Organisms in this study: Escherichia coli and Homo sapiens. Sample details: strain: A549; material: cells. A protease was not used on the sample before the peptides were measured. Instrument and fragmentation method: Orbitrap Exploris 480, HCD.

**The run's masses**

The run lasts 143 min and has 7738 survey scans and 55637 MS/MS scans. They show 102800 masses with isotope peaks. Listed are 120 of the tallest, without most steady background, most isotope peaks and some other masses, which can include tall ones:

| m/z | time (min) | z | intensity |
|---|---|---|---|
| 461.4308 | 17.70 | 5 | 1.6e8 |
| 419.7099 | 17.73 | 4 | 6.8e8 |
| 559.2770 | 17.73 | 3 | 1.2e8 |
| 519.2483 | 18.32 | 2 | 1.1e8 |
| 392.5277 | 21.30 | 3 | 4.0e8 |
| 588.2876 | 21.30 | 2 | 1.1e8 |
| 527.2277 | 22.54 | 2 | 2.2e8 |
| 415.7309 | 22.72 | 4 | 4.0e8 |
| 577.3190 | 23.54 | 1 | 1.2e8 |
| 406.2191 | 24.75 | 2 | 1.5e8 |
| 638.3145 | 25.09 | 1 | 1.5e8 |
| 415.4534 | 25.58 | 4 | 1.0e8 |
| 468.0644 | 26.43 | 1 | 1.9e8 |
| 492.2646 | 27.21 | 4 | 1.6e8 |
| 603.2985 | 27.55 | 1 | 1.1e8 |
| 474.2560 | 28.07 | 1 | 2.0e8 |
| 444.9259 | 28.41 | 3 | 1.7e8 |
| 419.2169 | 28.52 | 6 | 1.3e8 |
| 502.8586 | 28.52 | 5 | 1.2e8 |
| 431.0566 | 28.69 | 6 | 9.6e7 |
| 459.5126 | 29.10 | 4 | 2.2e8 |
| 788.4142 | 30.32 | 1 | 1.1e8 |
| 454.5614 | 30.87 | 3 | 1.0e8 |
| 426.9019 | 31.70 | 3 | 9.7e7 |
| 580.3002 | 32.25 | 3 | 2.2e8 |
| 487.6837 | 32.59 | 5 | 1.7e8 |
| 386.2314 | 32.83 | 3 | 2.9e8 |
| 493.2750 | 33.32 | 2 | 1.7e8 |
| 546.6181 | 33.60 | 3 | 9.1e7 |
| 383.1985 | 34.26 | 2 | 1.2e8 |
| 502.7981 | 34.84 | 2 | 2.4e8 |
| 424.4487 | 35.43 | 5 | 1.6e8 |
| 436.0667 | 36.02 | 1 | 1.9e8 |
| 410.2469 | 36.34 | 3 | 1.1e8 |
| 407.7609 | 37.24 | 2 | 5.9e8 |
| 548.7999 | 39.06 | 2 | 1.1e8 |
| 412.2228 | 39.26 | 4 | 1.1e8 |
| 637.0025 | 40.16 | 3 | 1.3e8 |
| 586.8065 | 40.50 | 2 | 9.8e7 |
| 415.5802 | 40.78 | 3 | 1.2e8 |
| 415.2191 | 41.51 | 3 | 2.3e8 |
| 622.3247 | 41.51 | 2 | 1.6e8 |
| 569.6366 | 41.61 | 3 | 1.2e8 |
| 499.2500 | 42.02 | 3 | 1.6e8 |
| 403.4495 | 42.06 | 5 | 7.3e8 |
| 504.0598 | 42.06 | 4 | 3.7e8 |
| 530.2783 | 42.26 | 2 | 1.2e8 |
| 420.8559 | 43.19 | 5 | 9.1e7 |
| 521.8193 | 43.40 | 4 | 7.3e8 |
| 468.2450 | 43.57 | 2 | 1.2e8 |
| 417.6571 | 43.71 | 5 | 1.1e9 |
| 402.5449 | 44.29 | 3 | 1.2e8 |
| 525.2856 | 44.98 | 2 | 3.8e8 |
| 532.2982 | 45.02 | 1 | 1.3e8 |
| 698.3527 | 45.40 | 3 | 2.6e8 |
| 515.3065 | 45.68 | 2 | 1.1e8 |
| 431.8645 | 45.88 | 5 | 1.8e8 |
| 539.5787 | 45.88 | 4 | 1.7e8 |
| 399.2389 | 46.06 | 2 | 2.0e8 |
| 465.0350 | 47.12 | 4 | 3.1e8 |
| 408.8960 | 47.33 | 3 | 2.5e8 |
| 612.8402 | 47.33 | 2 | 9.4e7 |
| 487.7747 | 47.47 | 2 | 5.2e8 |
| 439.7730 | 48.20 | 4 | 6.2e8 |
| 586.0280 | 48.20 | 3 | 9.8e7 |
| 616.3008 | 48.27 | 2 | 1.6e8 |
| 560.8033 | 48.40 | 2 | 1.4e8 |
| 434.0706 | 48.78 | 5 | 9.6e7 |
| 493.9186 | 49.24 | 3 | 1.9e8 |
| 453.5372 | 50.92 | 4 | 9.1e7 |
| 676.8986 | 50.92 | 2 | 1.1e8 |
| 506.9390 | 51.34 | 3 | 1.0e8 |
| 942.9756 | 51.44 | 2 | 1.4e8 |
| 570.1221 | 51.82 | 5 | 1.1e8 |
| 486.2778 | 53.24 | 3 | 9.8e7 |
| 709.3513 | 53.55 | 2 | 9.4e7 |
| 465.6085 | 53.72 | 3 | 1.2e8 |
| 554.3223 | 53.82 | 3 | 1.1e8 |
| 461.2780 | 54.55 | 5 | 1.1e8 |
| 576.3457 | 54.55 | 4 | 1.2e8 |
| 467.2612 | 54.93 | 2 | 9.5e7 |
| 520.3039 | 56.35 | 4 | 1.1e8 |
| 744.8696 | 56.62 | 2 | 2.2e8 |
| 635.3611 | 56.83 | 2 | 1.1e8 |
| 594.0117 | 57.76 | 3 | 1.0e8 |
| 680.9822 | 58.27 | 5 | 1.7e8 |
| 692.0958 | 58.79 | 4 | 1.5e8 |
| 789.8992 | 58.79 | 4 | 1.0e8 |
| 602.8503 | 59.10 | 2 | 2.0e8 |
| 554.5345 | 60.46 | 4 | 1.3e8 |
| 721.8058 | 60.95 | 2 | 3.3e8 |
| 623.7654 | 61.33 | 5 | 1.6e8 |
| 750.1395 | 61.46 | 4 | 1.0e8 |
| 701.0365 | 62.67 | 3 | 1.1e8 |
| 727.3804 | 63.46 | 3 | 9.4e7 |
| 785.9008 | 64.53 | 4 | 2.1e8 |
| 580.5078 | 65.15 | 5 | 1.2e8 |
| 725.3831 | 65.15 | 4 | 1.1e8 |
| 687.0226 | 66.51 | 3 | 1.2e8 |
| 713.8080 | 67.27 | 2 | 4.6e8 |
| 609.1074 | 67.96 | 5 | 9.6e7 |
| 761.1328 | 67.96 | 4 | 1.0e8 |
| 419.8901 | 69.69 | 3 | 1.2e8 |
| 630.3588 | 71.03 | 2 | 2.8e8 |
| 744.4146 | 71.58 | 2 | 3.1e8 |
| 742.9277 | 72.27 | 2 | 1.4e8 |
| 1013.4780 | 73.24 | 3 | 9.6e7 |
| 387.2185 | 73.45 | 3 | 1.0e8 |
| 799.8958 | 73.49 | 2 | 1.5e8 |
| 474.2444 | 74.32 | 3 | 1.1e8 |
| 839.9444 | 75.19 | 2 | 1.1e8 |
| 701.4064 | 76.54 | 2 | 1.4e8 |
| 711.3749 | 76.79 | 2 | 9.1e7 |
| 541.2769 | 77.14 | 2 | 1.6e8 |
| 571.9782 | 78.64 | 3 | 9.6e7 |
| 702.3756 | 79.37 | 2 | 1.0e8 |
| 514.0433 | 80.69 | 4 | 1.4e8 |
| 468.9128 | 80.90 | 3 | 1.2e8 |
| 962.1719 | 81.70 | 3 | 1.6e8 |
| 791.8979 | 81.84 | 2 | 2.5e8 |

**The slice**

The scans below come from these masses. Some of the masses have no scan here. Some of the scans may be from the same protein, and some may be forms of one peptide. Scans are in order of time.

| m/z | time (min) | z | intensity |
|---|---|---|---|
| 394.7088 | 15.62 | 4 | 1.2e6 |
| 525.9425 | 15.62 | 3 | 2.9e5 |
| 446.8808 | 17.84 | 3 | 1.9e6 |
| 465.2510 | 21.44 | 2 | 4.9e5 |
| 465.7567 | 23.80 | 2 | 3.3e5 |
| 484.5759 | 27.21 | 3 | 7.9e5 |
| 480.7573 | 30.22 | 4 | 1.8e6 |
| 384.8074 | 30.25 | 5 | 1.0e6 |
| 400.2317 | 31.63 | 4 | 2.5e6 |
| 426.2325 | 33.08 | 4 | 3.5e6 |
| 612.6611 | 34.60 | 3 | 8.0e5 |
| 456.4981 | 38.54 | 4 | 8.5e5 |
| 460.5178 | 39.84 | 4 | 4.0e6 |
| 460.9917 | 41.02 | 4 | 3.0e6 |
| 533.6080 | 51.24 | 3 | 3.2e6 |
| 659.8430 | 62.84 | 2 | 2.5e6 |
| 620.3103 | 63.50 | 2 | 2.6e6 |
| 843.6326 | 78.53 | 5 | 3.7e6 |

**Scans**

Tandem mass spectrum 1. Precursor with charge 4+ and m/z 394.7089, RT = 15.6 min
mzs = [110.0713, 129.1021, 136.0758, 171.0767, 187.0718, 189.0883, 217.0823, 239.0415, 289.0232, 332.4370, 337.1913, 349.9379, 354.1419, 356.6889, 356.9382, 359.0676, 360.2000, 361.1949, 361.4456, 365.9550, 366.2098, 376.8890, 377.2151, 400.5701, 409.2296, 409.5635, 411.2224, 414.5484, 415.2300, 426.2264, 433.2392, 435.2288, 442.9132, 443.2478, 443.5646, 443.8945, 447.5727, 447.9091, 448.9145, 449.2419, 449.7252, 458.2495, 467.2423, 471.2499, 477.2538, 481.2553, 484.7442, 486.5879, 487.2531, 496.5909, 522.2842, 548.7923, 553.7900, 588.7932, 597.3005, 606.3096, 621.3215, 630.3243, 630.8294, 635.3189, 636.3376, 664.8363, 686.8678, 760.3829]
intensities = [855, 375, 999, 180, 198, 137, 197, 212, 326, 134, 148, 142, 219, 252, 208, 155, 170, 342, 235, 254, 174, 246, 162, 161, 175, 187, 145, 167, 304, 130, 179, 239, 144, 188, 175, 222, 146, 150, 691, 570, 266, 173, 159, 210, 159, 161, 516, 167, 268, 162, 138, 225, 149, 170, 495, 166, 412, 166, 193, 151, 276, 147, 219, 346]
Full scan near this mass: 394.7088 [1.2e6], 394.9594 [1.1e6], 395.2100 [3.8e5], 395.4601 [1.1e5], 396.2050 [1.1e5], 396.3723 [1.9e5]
Assignment: TDHIRHHAKYLNA (confidence 99%)
Labelled peaks: 110.07 (immonium H) | 136.08 (immonium Y) | 187.07 (y2-NH3) | 189.09 (a2) | 217.08 (b2) | 354.14 (b3) | 458.25 (b11³⁺) | 477.25 (y8²⁺) | 484.74 (b8²⁺) | 548.79 (b9²⁺) | 621.32 (b10-H2O²⁺) | 630.32 (b10²⁺) | 630.83 (b10²⁺ 13C) | 686.87 (b11²⁺) | 760.38 (b6)

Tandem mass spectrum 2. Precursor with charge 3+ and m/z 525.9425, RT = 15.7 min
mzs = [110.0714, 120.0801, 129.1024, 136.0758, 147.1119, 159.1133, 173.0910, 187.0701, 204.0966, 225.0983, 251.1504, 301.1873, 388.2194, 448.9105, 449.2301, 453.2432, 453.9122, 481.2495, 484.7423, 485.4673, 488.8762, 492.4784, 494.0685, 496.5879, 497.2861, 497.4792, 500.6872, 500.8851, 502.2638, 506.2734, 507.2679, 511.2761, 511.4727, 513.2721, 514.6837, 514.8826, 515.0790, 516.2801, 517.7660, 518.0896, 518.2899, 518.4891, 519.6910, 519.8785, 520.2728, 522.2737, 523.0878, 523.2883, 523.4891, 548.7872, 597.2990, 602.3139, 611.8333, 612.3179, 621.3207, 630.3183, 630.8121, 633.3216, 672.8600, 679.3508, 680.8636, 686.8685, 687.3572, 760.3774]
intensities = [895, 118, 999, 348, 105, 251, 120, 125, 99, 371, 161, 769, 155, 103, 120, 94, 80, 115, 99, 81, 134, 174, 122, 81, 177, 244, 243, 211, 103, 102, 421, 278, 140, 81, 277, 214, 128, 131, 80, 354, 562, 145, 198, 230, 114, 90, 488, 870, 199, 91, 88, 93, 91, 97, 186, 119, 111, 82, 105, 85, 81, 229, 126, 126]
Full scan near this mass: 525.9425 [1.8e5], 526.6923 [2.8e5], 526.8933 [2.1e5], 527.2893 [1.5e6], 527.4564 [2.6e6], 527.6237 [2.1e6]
The same neutral mass as scan 1, in a different charge state and at about the same time. The peaks in common include that scan's b6, b8²⁺, b9²⁺, b10²⁺ and b11²⁺.
Assignment: TDHIRHHAKYLNA (confidence 99%)
Labelled peaks: 110.07 (immonium H) | 136.08 (immonium Y) | 187.07 (y2-NH3) | 204.10 (y2) | 449.23 (b7²⁺) | 453.91 (y11³⁺) | 484.74 (b8²⁺) | 520.27 (p-NH3³⁺) | 548.79 (b9²⁺) | 611.83 (y10²⁺) | 621.32 (b10-H2O²⁺) | 630.32 (b10²⁺) | 686.87 (b11²⁺) | 760.38 (b6)

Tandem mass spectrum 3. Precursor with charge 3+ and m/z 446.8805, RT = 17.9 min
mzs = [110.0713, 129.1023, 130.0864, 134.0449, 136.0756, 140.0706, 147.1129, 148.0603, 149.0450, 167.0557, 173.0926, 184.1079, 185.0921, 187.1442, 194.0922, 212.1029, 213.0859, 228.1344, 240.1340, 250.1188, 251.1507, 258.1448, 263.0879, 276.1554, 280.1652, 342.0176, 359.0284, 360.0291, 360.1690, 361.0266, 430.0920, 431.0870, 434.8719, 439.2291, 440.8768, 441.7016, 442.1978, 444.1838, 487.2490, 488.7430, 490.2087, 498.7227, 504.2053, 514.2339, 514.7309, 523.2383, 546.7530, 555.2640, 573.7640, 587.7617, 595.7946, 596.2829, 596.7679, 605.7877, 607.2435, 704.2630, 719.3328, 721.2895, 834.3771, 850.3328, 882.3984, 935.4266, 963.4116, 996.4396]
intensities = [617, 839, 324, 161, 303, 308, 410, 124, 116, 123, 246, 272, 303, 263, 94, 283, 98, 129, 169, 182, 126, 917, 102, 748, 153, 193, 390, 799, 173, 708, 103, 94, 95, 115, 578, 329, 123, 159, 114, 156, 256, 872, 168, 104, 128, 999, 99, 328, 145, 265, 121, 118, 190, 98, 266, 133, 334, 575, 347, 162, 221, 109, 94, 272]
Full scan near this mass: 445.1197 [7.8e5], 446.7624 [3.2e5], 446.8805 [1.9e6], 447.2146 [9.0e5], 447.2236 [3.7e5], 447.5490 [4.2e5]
Assignment: QTINYGRDDEK (confidence 99%)
Labelled peaks: 129.10 (y1-H2O) | 130.09 (y1-NH3) | 136.08 (immonium Y) | 147.11 (y1) | 212.10 (b2-H2O) | 213.09 (b2-NH3) | 228.13 (int IN) | 258.14 (y2-H2O) | 276.16 (y2) | 360.17 (y6²⁺) | 439.23 (b4-H2O) | 440.88 (p-H2O³⁺) | 441.70 (y7²⁺) | 444.18 (int GRDD) | 490.21 (y8-NH3²⁺) | 498.72 (y8²⁺) | 523.24 (b9-H2O²⁺) | 546.75 (y9-NH3²⁺) | 555.26 (y9²⁺) | 587.76 (b10-H2O²⁺) | 596.77 (b10²⁺) | 605.79 (y10²⁺) | 719.33 (y6) | 882.40 (y7) | 996.44 (y8)

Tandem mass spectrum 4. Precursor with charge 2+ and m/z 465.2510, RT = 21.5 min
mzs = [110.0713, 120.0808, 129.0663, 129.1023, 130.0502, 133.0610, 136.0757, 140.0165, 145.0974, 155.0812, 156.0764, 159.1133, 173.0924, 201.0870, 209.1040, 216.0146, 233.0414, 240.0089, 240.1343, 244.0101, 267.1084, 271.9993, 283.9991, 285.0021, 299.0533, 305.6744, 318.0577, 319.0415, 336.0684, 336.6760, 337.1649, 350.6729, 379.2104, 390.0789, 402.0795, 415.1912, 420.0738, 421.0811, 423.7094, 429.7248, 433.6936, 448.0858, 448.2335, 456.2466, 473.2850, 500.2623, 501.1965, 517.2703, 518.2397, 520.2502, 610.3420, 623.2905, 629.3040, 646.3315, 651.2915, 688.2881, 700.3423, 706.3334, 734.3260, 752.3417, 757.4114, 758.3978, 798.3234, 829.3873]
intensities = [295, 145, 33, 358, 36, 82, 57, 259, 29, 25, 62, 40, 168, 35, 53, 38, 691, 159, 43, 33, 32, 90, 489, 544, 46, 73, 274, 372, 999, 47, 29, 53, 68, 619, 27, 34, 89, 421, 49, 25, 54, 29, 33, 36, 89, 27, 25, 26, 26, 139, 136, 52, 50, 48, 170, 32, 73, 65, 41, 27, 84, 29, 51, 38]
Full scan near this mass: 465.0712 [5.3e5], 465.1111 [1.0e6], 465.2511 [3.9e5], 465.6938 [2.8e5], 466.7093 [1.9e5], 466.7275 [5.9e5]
Assignment: ATFHQRGI (confidence 70%); none of these (confidence 30%)
Labelled peaks: 110.07 (immonium H) | 120.08 (immonium F) | 145.10 (a2) | 155.08 (b2-H2O) | 173.09 (b2) | 305.67 (y5²⁺) | 379.21 (y6²⁺) | 456.25 (p-H2O²⁺) | 473.29 (y4) | 610.34 (y5) | 757.41 (y6)

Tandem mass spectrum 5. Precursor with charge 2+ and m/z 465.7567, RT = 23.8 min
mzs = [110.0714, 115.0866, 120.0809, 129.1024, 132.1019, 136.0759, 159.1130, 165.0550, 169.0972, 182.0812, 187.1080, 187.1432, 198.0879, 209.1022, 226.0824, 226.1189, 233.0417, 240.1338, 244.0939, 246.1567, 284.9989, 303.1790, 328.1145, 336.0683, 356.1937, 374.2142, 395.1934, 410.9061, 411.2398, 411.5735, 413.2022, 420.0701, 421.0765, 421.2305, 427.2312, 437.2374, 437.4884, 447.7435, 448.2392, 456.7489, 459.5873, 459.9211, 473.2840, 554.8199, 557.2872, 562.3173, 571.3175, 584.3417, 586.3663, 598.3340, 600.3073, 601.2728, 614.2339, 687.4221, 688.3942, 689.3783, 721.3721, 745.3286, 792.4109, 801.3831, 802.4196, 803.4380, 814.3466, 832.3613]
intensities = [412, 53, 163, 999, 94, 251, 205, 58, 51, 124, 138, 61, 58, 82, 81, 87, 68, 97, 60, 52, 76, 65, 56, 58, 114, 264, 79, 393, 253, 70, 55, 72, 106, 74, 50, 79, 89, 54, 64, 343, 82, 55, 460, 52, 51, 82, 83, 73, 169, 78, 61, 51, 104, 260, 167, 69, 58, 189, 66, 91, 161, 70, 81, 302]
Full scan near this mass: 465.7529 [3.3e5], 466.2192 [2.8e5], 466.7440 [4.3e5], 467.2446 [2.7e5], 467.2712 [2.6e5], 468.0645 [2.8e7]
Assignment: QDTLVQRA (confidence 90%)
Labelled peaks: 226.08 (b2-H2O) | 244.09 (b2) | 246.16 (y2) | 328.11 (b3-NH3) | 374.21 (y3) | 421.23 (b7²⁺) | 456.75 (p-H2O²⁺) | 473.28 (y4) | 557.29 (b5) | 586.37 (y5) | 687.42 (y6)

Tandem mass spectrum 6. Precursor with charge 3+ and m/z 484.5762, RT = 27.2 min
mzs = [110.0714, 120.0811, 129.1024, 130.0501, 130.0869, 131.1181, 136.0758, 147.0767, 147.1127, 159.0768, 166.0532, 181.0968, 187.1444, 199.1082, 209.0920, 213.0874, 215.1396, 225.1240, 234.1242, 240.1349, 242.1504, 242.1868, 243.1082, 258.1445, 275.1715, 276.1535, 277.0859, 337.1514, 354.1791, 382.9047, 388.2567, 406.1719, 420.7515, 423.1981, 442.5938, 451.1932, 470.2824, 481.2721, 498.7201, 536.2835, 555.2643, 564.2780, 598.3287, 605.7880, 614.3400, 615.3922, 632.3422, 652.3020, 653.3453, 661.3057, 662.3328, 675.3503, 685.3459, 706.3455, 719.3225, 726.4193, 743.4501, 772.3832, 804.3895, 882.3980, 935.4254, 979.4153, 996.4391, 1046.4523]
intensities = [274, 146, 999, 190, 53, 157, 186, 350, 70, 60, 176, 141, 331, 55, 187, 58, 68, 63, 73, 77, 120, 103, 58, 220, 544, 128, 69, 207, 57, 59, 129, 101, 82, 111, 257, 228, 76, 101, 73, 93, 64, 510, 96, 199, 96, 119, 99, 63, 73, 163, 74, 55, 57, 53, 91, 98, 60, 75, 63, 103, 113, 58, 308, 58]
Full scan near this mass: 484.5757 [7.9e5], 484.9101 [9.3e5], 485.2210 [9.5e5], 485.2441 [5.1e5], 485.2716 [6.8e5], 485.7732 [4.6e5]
Against scan 3, this peptide measures about 113.09 Da heavier. The peaks in common include scan 3's y1, y2, y6, y7, y8, y8²⁺, y9²⁺ and y10²⁺.
Assignment: LQTINYGRDDEK (confidence 99%)
Labelled peaks: 129.10 (y1-H2O) | 130.09 (y1-NH3) | 136.08 (immonium Y) | 147.11 (y1) | 225.12 (b2-NH3) | 242.15 (b2) | 258.14 (y2-H2O) | 276.15 (y2) | 498.72 (y8²⁺) | 555.26 (y9²⁺) | 605.79 (y10²⁺) | 661.31 (y11-NH3²⁺) | 719.32 (y6) | 882.40 (y7) | 979.42 (y8-NH3) | 996.44 (y8)

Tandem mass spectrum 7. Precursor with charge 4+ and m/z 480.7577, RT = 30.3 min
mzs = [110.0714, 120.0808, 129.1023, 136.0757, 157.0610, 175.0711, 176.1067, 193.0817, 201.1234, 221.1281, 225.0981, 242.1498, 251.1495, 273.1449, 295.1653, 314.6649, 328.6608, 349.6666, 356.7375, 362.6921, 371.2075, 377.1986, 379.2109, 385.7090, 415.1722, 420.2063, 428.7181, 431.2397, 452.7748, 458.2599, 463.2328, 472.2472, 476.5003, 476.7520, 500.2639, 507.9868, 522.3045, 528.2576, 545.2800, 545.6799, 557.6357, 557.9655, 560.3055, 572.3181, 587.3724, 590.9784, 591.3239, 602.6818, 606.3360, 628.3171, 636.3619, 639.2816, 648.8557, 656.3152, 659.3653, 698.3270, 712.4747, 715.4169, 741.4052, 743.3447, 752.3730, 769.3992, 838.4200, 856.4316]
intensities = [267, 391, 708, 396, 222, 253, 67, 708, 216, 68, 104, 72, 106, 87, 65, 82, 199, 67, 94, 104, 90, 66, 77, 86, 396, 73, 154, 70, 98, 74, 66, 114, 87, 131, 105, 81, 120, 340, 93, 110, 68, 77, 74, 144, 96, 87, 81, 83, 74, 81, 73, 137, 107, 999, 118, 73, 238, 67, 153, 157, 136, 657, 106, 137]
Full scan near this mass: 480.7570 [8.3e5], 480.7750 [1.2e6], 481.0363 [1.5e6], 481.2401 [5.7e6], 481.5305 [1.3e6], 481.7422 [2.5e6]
Assignment: KNADGYKLDKQHTFRV (confidence 90%)
Labelled peaks: 110.07 (immonium H) | 120.08 (immonium F) | 136.08 (immonium Y) | 458.26 (y7²⁺) | 476.50 (p-NH3⁴⁺) | 476.75 (p-NH3⁴⁺ 13C) | 522.30 (y4) | 572.32 (y9²⁺) | 636.36 (y10²⁺) | 659.37 (y5) | 769.40 (y6-H2O)

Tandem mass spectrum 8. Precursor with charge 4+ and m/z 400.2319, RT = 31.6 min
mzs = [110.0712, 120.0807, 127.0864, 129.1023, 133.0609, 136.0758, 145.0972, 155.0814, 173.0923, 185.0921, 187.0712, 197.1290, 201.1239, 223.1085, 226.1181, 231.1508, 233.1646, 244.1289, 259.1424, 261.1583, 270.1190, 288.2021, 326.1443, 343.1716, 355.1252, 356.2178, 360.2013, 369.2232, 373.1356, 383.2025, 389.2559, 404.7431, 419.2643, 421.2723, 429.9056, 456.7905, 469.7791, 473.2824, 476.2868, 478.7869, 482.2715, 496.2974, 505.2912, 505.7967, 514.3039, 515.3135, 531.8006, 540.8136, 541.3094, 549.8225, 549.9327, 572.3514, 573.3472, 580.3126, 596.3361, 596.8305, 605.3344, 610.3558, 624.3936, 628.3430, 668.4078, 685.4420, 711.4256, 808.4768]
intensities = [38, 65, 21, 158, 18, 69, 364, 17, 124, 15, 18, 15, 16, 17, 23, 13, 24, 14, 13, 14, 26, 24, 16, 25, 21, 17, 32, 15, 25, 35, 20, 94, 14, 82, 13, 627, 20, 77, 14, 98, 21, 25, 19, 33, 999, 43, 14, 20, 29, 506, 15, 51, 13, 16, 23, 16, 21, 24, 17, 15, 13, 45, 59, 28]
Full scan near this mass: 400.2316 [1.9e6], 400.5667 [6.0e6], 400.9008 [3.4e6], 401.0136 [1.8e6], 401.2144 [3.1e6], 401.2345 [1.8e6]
Assignment: KFLEENKVKVLHN (confidence 99%)
Labelled peaks: 110.07 (immonium H) | 120.08 (immonium F) | 133.06 (y1) | 259.14 (b2-NH3) | 270.12 (y2) | 383.20 (y3) | 389.26 (b3) | 419.26 (y7²⁺) | 476.29 (y8²⁺) | 482.27 (y4) | 531.80 (y9-H2O²⁺) | 540.81 (y9²⁺) | 549.82 (b9-H2O²⁺) | 596.34 (y10-H2O²⁺) | 596.83 (y10-NH3²⁺) | 605.33 (y10²⁺) | 610.36 (y5)
Probably co-isolated: QDEIIDKSYTPSKIRHA (5+), giving 373.14 (b3) | 496.30 (y4) | 624.39 (y5) | 711.43 (y6) | 808.48 (y7)

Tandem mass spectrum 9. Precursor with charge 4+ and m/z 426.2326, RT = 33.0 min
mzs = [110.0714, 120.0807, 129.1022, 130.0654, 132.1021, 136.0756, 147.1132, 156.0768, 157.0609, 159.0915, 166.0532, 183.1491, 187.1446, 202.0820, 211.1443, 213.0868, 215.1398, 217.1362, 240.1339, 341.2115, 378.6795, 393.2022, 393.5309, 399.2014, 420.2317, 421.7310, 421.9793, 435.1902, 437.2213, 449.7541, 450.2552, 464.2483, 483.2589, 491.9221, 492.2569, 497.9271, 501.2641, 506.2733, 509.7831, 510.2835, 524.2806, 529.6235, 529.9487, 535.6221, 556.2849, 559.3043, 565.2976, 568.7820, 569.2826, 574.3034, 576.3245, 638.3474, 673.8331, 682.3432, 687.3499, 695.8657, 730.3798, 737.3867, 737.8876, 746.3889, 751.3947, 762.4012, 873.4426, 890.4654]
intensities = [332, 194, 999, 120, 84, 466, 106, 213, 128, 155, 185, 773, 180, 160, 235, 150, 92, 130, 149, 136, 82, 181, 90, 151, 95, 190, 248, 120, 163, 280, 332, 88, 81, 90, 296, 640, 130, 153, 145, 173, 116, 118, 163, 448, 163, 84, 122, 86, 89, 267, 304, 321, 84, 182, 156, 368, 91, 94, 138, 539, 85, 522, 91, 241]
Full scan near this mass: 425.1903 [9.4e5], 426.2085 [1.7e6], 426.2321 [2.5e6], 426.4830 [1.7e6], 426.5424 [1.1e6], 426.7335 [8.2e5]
Assignment: PLTDKEKQWSRWK (confidence 99%)
Labelled peaks: 129.10 (y1-H2O) | 147.11 (y1) | 159.09 (immonium W) | 183.15 (a2) | 187.14 (int LT-CO) | 211.14 (b2) | 215.14 (int LT) | 421.73 (p-H2O⁴⁺) | 421.98 (p-NH3⁴⁺) | 437.22 (y6-NH3²⁺) | 464.25 (y10³⁺) | 497.93 (y11³⁺) | 501.26 (y7-NH3²⁺) | 509.78 (y7²⁺) | 510.28 (y7²⁺ 13C) | 535.62 (y12³⁺) | 559.30 (y4-NH3) | 565.30 (y8-H2O²⁺) | 574.30 (y8²⁺) | 576.32 (y4) | 638.35 (y9²⁺) | 687.35 (y10-NH3²⁺) | 695.87 (y10²⁺) | 737.39 (y11-H2O²⁺) | 737.89 (y11-H2O²⁺ 13C) | 746.39 (y11²⁺) | 762.40 (y5) | 873.44 (y6-NH3) | 890.47 (y6)

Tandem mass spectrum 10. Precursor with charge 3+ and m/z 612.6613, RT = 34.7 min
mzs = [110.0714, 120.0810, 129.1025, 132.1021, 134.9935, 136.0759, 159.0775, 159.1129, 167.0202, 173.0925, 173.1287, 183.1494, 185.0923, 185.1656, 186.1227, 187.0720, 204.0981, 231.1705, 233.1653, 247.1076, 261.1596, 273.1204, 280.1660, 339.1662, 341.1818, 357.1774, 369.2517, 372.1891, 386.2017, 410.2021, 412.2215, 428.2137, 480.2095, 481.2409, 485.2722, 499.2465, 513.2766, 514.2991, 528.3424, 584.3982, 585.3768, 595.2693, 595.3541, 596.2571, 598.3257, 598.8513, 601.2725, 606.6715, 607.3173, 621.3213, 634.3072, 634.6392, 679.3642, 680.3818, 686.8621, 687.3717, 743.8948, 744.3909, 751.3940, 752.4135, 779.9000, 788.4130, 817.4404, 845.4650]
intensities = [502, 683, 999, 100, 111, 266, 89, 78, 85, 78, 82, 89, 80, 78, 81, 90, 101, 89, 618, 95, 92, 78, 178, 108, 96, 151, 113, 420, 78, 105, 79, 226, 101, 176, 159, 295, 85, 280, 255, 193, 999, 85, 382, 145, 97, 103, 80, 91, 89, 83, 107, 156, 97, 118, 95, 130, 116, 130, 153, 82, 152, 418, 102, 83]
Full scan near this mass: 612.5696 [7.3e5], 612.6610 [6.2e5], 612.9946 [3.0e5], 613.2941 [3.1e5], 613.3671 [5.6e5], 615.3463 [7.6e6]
Assignment: FITDHIRHHAKYLNA (confidence 90%)
Labelled peaks: 110.07 (immonium H) | 120.08 (immonium F) | 136.08 (immonium Y) | 187.07 (y2-NH3) | 204.10 (y2) | 233.17 (a2) | 261.16 (b2) | 680.38 (y11²⁺) | 751.39 (b12-H2O²⁺) | 779.90 (y13-NH3²⁺) | 788.41 (y13²⁺)

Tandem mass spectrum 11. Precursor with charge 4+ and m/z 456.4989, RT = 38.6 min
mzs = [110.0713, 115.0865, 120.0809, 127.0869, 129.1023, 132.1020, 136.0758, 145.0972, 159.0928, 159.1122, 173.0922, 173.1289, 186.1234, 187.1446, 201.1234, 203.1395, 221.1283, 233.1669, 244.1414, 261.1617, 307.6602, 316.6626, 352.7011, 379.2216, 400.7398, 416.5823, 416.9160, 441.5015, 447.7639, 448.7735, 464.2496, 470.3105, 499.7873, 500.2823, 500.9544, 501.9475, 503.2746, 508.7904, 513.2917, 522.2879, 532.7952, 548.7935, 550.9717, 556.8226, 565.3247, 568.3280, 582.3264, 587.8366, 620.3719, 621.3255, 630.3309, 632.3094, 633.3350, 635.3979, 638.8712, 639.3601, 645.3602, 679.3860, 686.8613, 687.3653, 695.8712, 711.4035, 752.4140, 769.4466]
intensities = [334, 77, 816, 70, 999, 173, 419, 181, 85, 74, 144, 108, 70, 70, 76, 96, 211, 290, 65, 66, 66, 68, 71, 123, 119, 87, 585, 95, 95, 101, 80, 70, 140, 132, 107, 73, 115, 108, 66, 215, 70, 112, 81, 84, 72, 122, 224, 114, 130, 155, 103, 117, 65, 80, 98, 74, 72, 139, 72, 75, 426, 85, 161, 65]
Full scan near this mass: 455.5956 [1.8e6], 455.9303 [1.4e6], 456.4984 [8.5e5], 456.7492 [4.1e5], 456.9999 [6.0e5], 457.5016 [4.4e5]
Assignment: ATFITDHIRHHAKYL (confidence 90%)
Labelled peaks: 110.07 (immonium H) | 120.08 (immonium F) | 132.10 (y1) | 136.08 (immonium Y) | 145.10 (a2) | 173.09 (b2) | 464.25 (y11³⁺) | 501.95 (y12³⁺) | 550.97 (y13³⁺) | 587.84 (y9²⁺) | 686.86 (y11-H2O²⁺) | 687.37 (y11-H2O²⁺ 13C) | 695.87 (y11²⁺) | 752.41 (y12²⁺)

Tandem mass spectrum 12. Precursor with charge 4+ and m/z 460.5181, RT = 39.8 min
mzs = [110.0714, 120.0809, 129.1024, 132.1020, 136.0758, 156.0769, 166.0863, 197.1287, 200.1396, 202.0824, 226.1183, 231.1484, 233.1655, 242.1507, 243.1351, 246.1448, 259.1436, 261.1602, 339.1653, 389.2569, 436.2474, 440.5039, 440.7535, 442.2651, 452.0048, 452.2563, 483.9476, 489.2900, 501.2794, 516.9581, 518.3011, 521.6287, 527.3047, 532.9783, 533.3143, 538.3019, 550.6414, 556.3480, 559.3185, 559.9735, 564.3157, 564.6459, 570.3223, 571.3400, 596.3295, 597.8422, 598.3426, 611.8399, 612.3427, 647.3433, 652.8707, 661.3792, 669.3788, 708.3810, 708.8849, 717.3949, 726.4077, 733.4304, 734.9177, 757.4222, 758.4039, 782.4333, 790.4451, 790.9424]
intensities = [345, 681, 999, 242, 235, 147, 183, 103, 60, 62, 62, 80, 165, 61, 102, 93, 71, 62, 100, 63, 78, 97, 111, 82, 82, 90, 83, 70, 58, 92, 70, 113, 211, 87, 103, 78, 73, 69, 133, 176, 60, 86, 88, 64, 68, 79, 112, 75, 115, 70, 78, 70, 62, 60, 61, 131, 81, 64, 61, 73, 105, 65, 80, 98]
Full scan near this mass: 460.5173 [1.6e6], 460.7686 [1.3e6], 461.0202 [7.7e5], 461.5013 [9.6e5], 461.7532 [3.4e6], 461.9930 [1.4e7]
Assignment: KFLEENKVKVLHNQL (confidence 99%)
Labelled peaks: 110.07 (immonium H) | 120.08 (immonium F) | 132.10 (y1) | 242.15 (y2-H2O) | 243.14 (y2-NH3) | 259.14 (b2-NH3) | 389.26 (b3) | 489.29 (b12³⁺) | 501.28 (b4-NH3) | 518.30 (b4) | 527.30 (b13³⁺) | 647.34 (b5) | 652.87 (y11-NH3²⁺) | 661.38 (y11²⁺) | 717.39 (y12-NH3²⁺) | 733.43 (b12²⁺) | 782.43 (y13²⁺) | 790.45 (b13²⁺) | 790.94 (b13²⁺ 13C)

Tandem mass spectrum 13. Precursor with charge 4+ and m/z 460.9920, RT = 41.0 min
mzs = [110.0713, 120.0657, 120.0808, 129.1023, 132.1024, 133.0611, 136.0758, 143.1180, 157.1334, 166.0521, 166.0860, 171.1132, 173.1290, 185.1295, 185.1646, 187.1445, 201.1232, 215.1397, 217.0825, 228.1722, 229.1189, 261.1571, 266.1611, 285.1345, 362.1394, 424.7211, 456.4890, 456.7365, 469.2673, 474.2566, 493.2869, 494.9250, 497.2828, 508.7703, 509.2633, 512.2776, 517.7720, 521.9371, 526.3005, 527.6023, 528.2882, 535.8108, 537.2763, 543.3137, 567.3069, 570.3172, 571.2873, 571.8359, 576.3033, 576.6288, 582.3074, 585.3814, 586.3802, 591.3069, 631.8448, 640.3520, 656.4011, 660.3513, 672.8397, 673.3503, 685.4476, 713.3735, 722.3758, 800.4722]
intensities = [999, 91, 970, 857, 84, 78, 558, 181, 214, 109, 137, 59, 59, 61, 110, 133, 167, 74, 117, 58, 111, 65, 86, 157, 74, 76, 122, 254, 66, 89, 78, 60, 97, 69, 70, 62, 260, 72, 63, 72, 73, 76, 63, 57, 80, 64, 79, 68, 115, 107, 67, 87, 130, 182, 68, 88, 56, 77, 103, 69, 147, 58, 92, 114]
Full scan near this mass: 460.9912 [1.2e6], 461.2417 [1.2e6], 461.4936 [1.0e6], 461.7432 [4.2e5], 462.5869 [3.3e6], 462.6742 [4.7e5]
Assignment: HGEAPRISVSFYHVKN (confidence 90%)
Labelled peaks: 110.07 (immonium H) | 120.08 (immonium F) | 133.06 (y1) | 136.08 (immonium Y) | 173.13 (int IS-CO) | 201.12 (int IS) | 228.17 (int VK) | 261.16 (y2) | 424.72 (b8²⁺) | 456.49 (p-H2O⁴⁺) | 456.74 (p-NH3⁴⁺) | 474.26 (b9²⁺) | 497.28 (y4) | 508.77 (b10-H2O²⁺) | 509.26 (b10-NH3²⁺) | 517.77 (b10²⁺) | 527.60 (b14³⁺) | 582.31 (b11-H2O²⁺) | 591.31 (b11²⁺) | 660.35 (y5) | 672.84 (b12²⁺)

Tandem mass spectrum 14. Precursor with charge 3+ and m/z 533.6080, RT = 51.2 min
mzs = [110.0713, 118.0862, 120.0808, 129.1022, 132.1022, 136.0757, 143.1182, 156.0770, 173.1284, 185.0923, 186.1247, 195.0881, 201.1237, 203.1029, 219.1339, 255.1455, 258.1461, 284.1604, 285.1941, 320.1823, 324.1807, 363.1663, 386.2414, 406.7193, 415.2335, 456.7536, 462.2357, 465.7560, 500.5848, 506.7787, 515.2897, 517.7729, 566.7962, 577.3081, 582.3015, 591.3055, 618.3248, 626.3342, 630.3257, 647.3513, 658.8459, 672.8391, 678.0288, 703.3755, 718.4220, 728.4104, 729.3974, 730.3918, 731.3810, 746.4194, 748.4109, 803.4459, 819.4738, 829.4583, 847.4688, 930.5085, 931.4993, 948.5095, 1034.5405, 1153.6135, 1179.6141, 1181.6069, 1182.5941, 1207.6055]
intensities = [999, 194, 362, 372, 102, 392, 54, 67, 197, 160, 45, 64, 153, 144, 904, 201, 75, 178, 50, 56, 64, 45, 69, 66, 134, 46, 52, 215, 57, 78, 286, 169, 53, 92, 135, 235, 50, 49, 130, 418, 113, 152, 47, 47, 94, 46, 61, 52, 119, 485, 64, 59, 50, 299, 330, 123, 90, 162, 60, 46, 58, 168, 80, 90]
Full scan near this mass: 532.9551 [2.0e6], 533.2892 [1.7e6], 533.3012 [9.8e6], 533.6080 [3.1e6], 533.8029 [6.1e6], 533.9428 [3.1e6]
Relative to scan 13, this peptide measures about 242.14 Da lighter. The peaks in common include that scan's b10²⁺, b11²⁺ and b12²⁺. Shifted by that mass: scan 13's y4 to 255.15 (y2 here).
Assignment: HGEAPRISVSFYHV (confidence 90%)
Labelled peaks: 110.07 (immonium H) | 118.09 (y1) | 120.08 (immonium F) | 136.08 (immonium Y) | 195.09 (b2) | 255.15 (y2) | 517.77 (b10²⁺) | 582.30 (b11-H2O²⁺) | 591.31 (b11²⁺) | 672.84 (b12²⁺) | 731.38 (y13²⁺) | 1034.54 (b10) | 1153.61 (a11) | 1181.61 (b11)
Probably co-isolated: KGVTFNVTTV (2+), giving 186.12 (b2) | 219.13 (y2) | 285.19 (b3) | 320.18 (y3) | 386.24 (b4) | 647.35 (b6) | 746.42 (b7) | 847.47 (b8) | 948.51 (b9)

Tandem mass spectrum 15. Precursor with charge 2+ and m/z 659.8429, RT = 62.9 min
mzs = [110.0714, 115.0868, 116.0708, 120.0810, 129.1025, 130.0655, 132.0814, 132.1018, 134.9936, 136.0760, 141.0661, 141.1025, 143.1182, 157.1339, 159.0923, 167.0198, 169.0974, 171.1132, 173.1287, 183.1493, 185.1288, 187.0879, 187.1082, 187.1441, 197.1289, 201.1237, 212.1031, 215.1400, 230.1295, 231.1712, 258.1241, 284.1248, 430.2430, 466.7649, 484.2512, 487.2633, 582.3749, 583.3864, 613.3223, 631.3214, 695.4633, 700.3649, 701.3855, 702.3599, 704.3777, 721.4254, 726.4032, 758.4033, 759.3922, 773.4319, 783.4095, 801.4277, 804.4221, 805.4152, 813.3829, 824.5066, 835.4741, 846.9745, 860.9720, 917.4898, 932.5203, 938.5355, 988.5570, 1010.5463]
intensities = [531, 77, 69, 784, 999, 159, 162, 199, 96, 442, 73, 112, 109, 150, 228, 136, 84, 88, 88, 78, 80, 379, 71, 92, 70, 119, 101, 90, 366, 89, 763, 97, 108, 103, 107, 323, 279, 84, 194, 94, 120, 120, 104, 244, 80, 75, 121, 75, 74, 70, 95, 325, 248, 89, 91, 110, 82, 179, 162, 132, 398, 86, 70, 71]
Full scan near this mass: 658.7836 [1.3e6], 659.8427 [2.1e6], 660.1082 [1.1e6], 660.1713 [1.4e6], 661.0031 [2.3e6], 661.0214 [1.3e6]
Assignment: AWEPNGSKFAVL (confidence 90%)
Labelled peaks: 120.08 (immonium F) | 132.10 (y1) | 159.09 (immonium W) | 230.13 (a2) | 231.17 (y2) | 258.12 (b2) | 466.76 (y9²⁺) | 484.25 (int PNGSK) | 631.32 (int PNGSKF) | 721.43 (y7) | 835.47 (y8) | 932.52 (y9)

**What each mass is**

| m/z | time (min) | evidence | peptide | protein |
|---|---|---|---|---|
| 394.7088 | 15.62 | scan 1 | TDHIRHHAKYLNA | ESD |
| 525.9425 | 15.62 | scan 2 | TDHIRHHAKYLNA | ESD |
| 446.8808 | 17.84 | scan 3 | QTINYGRDDEK | IMPA2 |
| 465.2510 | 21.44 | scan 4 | ATFHQRGI (uncertain) | EIF3B, if the peptide is right |
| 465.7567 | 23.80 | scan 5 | QDTLVQRA | - |
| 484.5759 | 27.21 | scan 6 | LQTINYGRDDEK | IMPA2 |
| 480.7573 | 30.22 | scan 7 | KNADGYKLDKQHTFRV | EIF3B |
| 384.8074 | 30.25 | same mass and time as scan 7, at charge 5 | KNADGYKLDKQHTFRV | EIF3B |
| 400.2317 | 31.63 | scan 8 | KFLEENKVKVLHN | ARFIP1 |
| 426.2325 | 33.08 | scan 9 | PLTDKEKQWSRWK | PCMT1 |
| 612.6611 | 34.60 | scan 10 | FITDHIRHHAKYLNA | ESD |
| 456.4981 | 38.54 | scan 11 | ATFITDHIRHHAKYL | ESD |
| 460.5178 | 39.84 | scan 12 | KFLEENKVKVLHNQL | ARFIP1 |
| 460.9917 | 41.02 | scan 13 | HGEAPRISVSFYHVKN | EIF3B |
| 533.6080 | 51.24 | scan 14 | HGEAPRISVSFYHV | EIF3B |
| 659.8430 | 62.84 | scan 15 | AWEPNGSKFAVL | EIF3B |
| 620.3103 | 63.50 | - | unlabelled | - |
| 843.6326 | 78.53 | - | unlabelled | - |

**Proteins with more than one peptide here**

- Scans 1, 2, 10 and 11: 3 peptides of S-formylglutathione hydrolase (ESD, P10768). These scans cover residues 266-282 of its 282 residues.
- Scans 3 and 6: 2 peptides of Inositol monophosphatase 2 (IMPA2, O14732). These scans cover residues 277-288 of its 288 residues.
- Scans 7, 13, 14 and 15: 4 peptides of Eukaryotic translation initiation factor 3 subunit B (EIF3B, P55884). These scans cover residues 248-263 and 569-596 of its 814 residues. Scan 4 may belong here too.
- Scans 8 and 12: 2 peptides of Arfaptin-1 (ARFIP1, P53367). These scans cover residues 316-330 of its 373 residues.